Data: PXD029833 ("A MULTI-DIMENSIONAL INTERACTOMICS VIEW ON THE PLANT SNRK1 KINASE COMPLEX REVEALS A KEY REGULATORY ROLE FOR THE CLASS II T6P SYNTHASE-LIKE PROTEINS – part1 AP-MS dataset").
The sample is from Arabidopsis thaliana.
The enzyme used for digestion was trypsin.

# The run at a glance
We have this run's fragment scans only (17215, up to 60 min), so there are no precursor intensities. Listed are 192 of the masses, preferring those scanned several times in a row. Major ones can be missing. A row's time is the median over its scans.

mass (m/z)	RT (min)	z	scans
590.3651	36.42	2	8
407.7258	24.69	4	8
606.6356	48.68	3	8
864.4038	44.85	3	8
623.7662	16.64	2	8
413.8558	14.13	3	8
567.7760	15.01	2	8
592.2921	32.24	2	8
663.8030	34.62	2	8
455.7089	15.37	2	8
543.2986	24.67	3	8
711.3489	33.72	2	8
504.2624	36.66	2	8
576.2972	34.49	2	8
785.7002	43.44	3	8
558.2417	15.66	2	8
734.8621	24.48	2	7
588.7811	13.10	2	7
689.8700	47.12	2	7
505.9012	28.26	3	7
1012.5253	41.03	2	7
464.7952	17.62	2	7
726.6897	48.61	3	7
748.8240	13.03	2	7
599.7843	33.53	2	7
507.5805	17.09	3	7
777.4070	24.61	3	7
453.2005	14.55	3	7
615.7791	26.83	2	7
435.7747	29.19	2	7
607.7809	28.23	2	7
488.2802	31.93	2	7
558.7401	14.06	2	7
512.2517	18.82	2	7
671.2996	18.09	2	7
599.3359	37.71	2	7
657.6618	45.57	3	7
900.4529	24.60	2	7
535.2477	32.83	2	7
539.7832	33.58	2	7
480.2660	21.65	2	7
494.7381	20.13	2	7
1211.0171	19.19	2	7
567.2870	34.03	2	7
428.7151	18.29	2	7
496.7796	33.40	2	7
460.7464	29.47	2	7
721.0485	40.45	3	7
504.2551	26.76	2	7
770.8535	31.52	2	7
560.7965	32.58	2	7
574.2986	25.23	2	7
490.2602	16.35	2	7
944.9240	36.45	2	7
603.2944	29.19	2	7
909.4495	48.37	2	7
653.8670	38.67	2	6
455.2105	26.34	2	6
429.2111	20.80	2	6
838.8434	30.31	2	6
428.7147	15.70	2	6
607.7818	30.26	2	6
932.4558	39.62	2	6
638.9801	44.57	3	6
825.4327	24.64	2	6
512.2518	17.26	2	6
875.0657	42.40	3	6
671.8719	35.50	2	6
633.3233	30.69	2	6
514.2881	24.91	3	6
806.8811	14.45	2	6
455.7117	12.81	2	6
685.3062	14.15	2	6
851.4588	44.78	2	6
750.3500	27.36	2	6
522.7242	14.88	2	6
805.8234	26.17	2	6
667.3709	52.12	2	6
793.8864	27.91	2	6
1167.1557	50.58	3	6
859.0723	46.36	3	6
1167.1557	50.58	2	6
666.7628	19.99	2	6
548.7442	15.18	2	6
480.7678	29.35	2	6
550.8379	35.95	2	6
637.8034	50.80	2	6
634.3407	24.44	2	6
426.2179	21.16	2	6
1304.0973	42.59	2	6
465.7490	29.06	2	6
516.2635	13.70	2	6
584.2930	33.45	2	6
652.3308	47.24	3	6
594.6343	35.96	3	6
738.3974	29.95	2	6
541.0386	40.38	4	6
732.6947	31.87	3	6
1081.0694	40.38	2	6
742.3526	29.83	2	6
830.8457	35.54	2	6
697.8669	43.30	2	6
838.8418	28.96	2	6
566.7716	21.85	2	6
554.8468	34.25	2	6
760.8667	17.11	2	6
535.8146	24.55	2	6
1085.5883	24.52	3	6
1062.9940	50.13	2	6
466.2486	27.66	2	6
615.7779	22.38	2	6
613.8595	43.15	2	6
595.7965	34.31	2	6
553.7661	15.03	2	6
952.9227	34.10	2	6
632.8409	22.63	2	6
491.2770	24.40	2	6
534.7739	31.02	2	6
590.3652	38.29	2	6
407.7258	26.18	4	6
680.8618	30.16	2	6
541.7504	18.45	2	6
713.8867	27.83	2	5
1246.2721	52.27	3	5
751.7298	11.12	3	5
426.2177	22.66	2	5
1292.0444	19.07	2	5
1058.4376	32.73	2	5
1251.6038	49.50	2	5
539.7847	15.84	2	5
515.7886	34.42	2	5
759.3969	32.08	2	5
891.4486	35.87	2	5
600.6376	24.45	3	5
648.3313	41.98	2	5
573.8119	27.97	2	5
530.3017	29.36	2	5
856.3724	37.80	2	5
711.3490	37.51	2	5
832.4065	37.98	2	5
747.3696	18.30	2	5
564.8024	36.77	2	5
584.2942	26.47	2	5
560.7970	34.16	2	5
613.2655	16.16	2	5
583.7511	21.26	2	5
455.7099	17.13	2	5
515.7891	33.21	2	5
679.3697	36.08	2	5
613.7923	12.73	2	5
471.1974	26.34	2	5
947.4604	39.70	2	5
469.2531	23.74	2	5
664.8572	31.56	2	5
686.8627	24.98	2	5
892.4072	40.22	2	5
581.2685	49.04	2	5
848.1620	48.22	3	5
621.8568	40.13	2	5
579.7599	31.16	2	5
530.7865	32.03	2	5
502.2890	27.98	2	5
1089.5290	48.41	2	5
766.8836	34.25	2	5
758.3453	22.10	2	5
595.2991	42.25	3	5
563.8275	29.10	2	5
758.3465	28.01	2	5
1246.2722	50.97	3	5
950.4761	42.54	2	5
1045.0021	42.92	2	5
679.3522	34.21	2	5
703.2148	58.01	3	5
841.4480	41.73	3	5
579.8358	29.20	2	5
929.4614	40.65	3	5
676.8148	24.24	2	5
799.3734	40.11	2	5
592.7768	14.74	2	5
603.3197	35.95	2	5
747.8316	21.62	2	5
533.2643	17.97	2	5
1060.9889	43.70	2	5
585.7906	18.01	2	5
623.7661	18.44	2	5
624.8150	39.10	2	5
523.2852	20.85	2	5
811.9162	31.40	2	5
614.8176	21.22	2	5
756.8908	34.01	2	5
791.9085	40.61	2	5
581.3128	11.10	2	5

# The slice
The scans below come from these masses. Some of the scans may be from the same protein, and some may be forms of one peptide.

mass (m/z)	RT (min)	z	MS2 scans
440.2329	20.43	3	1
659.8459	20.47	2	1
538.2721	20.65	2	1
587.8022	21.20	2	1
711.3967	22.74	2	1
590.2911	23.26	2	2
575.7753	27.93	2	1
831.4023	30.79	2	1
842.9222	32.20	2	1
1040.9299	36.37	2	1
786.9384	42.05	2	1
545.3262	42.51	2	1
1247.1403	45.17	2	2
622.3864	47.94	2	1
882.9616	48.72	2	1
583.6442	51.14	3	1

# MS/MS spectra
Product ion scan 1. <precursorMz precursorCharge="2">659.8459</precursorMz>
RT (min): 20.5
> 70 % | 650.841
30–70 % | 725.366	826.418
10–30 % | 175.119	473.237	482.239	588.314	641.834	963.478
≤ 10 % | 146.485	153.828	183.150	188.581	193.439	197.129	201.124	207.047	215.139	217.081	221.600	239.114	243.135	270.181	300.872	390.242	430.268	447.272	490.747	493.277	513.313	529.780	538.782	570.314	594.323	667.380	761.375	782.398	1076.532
Annotated peaks: 175.12: y1 +R | 588.31: y6 | 725.37: y7 +H | 826.42: y8 +T | 963.48: y9 +H | 482.24: y9^2 | 538.78: y10^2 +L | 243.14: b2 +EL | 493.28: b4 +LH | 594.32: b5 +T | 473.24: y9-H2O^2 | 529.78: y10-H2O^2 | 215.14: a2 | 650.84: p-H2O^2 | 239.11: internal HT
Best match: ELLHTHGGLGER (confidence 99%)

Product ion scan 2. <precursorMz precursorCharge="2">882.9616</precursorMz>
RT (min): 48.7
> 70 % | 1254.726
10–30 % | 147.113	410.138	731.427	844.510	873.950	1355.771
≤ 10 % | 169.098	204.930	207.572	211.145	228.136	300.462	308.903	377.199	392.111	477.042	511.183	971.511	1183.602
Annotated peaks: 147.11: y1 +K | 377.20: y3 +TE | 731.43: y7 | 844.51: y8 +I | 1254.73: y12 | 1355.77: y13 +T | 410.14: b3 +FDM[Oxidation] | 511.18: b4 +T | 873.95: p-H2O^2 | 169.10: internal PA
Best match: FDM[Oxidation]TPAELIAGIITEK (confidence 90%)

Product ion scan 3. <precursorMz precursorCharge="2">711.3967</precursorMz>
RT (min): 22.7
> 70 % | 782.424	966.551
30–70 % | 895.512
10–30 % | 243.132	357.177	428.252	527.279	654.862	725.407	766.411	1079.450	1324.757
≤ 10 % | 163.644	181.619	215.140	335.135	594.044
Annotated peaks: 725.41: y6 | 782.42: y7 +G | 895.51: y8 +I | 966.55: y9 +A | 654.86: y12^2 +ENV | 243.13: b2 +IE | 357.18: b3 +N | 527.28: b5 +VA | 215.14: a2
Best match: IENVAIGPNNRPK (confidence 99%)

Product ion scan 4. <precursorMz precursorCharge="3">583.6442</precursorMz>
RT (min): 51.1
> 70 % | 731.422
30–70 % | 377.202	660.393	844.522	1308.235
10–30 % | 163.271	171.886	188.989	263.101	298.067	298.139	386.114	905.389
Compared with scan 2, the neutral mass is about 16.00 Da lighter. Recurring here: that scan's y3, y7 and y8.
Annotated peaks: 377.20: y3 +TEK | 660.39: y6 +GII | 731.42: y7 +A | 844.52: y8 +I | 263.10: b2 +FD | 298.14: internal PAE
Best match: FDMTPAELIAGIITEK (confidence 90%)

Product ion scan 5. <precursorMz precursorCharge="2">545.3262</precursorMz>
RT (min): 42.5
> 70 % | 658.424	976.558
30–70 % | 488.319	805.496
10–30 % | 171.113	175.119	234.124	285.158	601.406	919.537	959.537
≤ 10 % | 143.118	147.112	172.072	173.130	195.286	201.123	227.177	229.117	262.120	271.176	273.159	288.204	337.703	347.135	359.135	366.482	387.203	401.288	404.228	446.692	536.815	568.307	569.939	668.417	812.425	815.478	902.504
Annotated peaks: 175.12: y1 +R | 288.20: y2 +L | 401.29: y3 +L | 488.32: y4 +S | 601.41: y5 +L | 658.42: y6 +G | 805.50: y7 +F | 919.54: y8 +N | 976.56: y9 +G | 171.11: b2 +IG | 285.16: b3 +N | 271.18: y2-NH3 | 902.50: y8-NH3 | 959.54: y9-NH3 | 143.12: a2 | 536.82: p-NH3^2 | 172.07: internal GN | 173.13: internal LS-CO | 201.12: internal LS | 227.18: internal LL | 234.12: internal NF-CO | 262.12: internal NF
Best match: IGNFGLSLLR (confidence 99%)

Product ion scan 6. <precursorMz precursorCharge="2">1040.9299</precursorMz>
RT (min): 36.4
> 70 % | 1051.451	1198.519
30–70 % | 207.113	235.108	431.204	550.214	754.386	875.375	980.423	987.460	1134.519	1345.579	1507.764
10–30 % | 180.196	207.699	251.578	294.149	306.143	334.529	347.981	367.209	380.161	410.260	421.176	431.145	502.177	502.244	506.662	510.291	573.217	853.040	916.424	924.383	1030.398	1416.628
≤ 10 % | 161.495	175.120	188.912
Annotated peaks: 294.15: y2 +M[Oxidation]K | 431.20: y3 +H | 502.24: y4 +A | 980.42: y8 | 1051.45: y9 +A | 1198.52: y10 +F | 1345.58: y11 +F | 1416.63: y12 +A | 235.11: b2 +YA | 306.14: b3 +A | 421.18: b4 +D | 550.21: b5 +E | 1030.40: b9 | 367.21: y3-CH4SO | 1134.52: y10-CH4SO | 207.11: a2
Best match: YAADEDAFFADYAEAHM[Oxidation]K (confidence 99%)

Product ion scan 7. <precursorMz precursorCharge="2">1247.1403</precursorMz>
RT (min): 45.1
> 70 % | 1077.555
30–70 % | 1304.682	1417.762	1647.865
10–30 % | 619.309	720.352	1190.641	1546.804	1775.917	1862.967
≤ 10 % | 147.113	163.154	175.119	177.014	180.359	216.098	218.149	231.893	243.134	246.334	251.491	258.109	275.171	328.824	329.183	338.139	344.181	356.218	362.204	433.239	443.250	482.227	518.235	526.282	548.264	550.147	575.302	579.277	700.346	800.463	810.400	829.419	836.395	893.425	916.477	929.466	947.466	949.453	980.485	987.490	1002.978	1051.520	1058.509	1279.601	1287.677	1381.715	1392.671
Annotated peaks: 147.11: y1 +K | 218.15: y2 +A | 275.17: y3 +G | 362.20: y4 +S | 433.24: y5 +A | 548.26: y6 +D | 619.31: y7 +A | 720.35: y8 +T | 1077.56: y11 +PFI | 1190.64: y12 +L | 1304.68: y13 +N | 1417.76: y14 +I | 1546.80: y15 +E | 1647.87: y16 +T | 1775.92: y17 +Q | 243.13: b2 +IE | 356.22: b3 +L | 443.25: b4 +S | 947.47: b9 | 700.35: b7-H2O | 929.47: b9-H2O | 1058.51: b10-H2O | 216.10: internal SQ | 258.11: internal ADA | 344.18: internal TEI
Best match: IELSSTSQTEINLPFITADASGAK (confidence 99%)

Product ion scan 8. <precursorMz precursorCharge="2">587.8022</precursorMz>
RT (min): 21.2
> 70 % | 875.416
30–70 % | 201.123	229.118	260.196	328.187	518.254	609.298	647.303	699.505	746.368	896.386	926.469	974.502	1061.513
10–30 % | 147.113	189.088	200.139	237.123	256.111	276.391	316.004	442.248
Annotated peaks: 147.11: y1 +K | 518.25: y4 +NQE | 647.30: y5 +E | 746.37: y6 +V | 875.42: y7 +E | 1061.51: y9 +SV | 201.12: b2 +IS | 229.12: internal VE | 328.19: internal VEV
Best match: ISVEVENQEK (confidence 99%)

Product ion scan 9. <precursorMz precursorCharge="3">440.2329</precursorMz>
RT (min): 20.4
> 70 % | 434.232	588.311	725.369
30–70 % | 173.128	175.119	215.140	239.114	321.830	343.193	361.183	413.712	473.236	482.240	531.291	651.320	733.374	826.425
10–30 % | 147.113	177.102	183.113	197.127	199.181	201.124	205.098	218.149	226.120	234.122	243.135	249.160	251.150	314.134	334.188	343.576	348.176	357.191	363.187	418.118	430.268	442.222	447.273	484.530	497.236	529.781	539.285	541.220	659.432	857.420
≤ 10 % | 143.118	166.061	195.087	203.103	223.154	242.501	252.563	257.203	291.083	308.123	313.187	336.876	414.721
The same neutral mass as scan 1, in a different charge state and at about the same time. Shared peaks include scan 1's b2, y1, y6, y7, y8 and y9^2.
Annotated peaks: 175.12: y1 +R | 361.18: y3 +GE | 531.29: y5 +GL | 588.31: y6 +G | 725.37: y7 +H | 363.19: y7^2 | 826.43: y8 +T | 413.71: y8^2 | 482.24: y9^2 +H | 321.83: y9^3 | 243.14: b2 +EL | 473.24: y9-H2O^2 | 529.78: y10-H2O^2 | 357.19: b6-H2O^2 | 215.14: a2 | 434.23: p-H2O^3 | 195.09: internal HG | 223.15: internal LH-CO | 239.11: internal HT | 251.15: internal LH
Best match: ELLHTHGGLGER (confidence 99%)

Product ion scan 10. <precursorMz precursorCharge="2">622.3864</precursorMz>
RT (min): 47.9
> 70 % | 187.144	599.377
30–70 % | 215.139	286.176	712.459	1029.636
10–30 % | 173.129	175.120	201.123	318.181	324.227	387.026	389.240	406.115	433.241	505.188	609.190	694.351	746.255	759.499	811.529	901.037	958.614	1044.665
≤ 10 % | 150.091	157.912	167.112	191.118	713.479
Annotated peaks: 389.24: y3 +LEK | 599.38: y5 +PI | 712.46: y6 +I | 811.53: y7 +V | 1029.64: y9 +AF | 215.14: b2 +TL | 286.18: b3 +A | 433.24: b4 +F | 187.14: a2 | 318.18: internal AFV | 324.23: internal IPI
Best match: TLAFVIPILEK (confidence 99%)

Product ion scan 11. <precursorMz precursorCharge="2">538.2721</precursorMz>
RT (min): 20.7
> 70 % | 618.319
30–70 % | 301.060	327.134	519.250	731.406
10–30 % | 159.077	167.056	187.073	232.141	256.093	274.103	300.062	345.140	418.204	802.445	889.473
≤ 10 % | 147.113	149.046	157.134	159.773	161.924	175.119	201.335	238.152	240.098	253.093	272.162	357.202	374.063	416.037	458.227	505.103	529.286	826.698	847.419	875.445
Annotated peaks: 175.12: y1 +R | 232.14: y2 +G | 418.20: y4 +GE | 519.25: y5 +T | 618.32: y6 +V | 731.41: y7 +I | 802.45: y8 +A | 889.47: y9 +S | 187.07: b2 +DA | 274.10: b3 +S | 345.14: b4 +A | 458.23: b5 +I | 357.20: y7-H2O^2 | 256.09: b3-H2O | 327.13: b4-H2O | 159.08: a2 | 272.16: internal SAI
Best match: DASAIVTGEGR (confidence 99%)

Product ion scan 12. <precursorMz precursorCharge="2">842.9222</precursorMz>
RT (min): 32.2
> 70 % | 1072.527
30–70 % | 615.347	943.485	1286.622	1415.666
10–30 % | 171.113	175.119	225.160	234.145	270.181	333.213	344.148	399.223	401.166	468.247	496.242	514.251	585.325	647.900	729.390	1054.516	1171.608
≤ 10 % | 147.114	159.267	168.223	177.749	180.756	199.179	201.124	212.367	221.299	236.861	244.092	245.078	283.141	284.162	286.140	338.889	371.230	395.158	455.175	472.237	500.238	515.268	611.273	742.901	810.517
Annotated peaks: 147.11: y1 +K | 234.15: y2 +S | 333.21: y3 +V | 615.35: y6 +PNA | 729.39: y7 +N | 943.49: y9 +VD | 1072.53: y10 +E | 1286.62: y12 +DV | 1415.67: y13 +E | 171.11: b2 +LG | 270.18: b3 +V | 399.22: b4 +E | 514.25: b5 +D | 1054.52: y10-H2O | 496.24: b5-H2O | 371.23: a4 | 245.08: internal ED | 283.14: internal PNA | 286.14: internal GVE | 344.15: internal VED | 401.17: internal GVED
Best match: LGVEDVEVDNPNAVSK (confidence 99%)

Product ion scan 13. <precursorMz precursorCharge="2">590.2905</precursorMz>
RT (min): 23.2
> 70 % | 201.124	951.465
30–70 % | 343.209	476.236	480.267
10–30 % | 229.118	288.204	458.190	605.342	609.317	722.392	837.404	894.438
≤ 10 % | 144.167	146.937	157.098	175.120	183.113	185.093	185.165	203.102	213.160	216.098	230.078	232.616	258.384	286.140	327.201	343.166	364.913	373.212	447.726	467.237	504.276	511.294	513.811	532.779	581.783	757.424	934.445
Annotated peaks: 175.12: y1 +R | 343.21: y3 +PA | 480.27: y4 +H | 609.32: y5 +E | 722.39: y6 +L | 894.44: y8 +GD | 447.73: y8^2 | 951.47: y9 +G | 476.24: y9^2 | 532.78: y10^2 +L | 229.12: b2 +DL | 286.14: b3 +G | 343.17: b4 +G | 458.19: b5 +D | 467.24: y9-H2O^2 | 201.12: a2 | 581.78: p-NH3^2 | 230.08: internal GGD
Best match: DLGGDLEHPAR (confidence 99%)

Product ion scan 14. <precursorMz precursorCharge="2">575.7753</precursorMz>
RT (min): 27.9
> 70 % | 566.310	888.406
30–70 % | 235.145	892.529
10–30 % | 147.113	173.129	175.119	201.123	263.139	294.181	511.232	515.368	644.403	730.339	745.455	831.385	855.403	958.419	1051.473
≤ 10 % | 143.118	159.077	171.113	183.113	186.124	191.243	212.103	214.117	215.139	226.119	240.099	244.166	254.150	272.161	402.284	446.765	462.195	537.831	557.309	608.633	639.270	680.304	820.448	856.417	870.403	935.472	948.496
Annotated peaks: 147.11: y1 +K | 294.18: y2 +F | 730.34: y6 | 831.39: y7 +T | 888.41: y8 +G | 1051.47: y9 +Y | 263.14: b2 +VY | 870.40: y8-H2O | 235.15: a2
Best match: VYGTGTYDFK (confidence 99%)

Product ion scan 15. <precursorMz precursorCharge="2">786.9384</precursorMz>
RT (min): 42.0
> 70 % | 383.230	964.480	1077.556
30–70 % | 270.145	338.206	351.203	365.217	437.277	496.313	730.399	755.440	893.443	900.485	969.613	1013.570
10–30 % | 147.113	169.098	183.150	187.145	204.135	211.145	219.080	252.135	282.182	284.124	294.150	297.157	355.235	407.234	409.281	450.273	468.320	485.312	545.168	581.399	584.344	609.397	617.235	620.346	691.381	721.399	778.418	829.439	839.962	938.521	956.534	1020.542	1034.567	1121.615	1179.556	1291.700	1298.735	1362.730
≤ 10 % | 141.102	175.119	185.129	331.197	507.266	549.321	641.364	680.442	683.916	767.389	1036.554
Annotated peaks: 147.11: y1 +K | 294.15: y2 +M[Oxidation] | 407.23: y3 +L | 620.35: y6 +AAA | 691.38: y7 +A | 778.42: y8 +S | 893.44: y9 +D | 964.48: y10 +A | 1077.56: y11 +I | 1291.70: y13 +TL | 1362.73: y14 +A | 730.40: y15^2 +P | 211.15: b2 +IP | 282.18: b3 +A | 383.23: b4 +T | 496.31: b5 +L | 609.40: b6 +I | 680.44: b7 +A | 485.31: y5-CH4SO | 829.44: y9-CH4SO | 900.49: y10-CH4SO | 1013.57: y11-CH4SO | 1298.74: y14-CH4SO | 721.40: y15-H2O^2 | 365.22: b4-H2O | 183.15: a2 | 355.24: a4 | 468.32: a5 | 141.10: internal PA-CO | 169.10: internal PA | 185.13: internal IA | 252.14: internal PAT-H2O | 270.15: internal PAT
Best match: IPATLIADSAAAALM[Oxidation]K (confidence 99%)

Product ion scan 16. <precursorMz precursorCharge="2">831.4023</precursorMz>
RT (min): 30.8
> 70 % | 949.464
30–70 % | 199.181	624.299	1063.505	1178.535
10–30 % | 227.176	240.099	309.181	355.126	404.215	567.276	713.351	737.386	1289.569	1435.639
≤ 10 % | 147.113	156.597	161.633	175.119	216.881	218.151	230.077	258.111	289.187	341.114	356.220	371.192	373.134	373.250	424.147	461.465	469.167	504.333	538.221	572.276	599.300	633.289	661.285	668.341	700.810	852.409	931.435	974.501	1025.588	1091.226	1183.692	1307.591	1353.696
Annotated peaks: 147.11: y1 +K | 218.15: y2 +A | 289.19: y3 +A | 404.22: y4 +D | 567.28: y5 +Y | 624.30: y6 +G | 737.39: y7 +L | 852.41: y8 +D | 949.46: y9 +P | 1063.51: y10 +N | 1178.54: y11 +D | 1435.64: y13 +EQ | 227.18: b2 +LL | 356.22: b3 +E | 599.30: b5 +QD | 713.35: b6 +N | 1289.57: y12-NH3 | 199.18: a2 | 230.08: internal DN | 240.10: internal EQ-H2O | 258.11: internal EQ | 355.13: internal EQD-H2O | 371.19: internal LEQ | 373.13: internal EQD | 661.29: internal PDLGYD
Best match: LLEQDNPDLGYDAAK (confidence 99%)

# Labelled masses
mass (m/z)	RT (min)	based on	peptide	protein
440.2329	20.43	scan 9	ELLHTHGGLGER	a variant or close relative of At2g05830
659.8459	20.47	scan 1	ELLHTHGGLGER	a variant or close relative of At2g05830
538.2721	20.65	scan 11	DASAIVTGEGR	ADNT1
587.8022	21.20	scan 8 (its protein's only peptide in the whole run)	ISVEVENQEK	RecQ mediated genome instability protein 1 OB-fold domain-containing protein (A0A654G2V3) (rests on one peptide)
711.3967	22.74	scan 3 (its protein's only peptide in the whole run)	IENVAIGPNNRPK	CYP22 (rests on one peptide)
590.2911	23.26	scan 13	DLGGDLEHPAR	Ubiquitin-like domain-containing protein (Q9FH07)
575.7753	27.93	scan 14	VYGTGTYDFK	EMB2765 (A0A178VV92)
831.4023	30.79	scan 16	LLEQDNPDLGYDAAK	CPN60 (or a close relative)
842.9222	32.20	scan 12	LGVEDVEVDNPNAVSK	RH7
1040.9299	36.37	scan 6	YAADEDAFFADYAEAHM[Oxidation]K	APX1
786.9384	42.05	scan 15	IPATLIADSAAAALM[Oxidation]K	At2g05830
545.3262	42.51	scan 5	IGNFGLSLLR	At2g05830
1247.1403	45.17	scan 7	IELSSTSQTEINLPFITADASGAK	HSP70-10
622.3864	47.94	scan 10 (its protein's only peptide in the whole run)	TLAFVIPILEK	RH32 (rests on one peptide)
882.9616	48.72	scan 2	FDM[Oxidation]TPAELIAGIITEK	At2g05830
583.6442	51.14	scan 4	FDMTPAELIAGIITEK	At2g05830

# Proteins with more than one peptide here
- Scans 1, 2, 4, 5, 9 and 15: 4 peptides of Methylthioribose-1-phosphate isomerase (At2g05830, Q9ZUG4) or of its close relatives.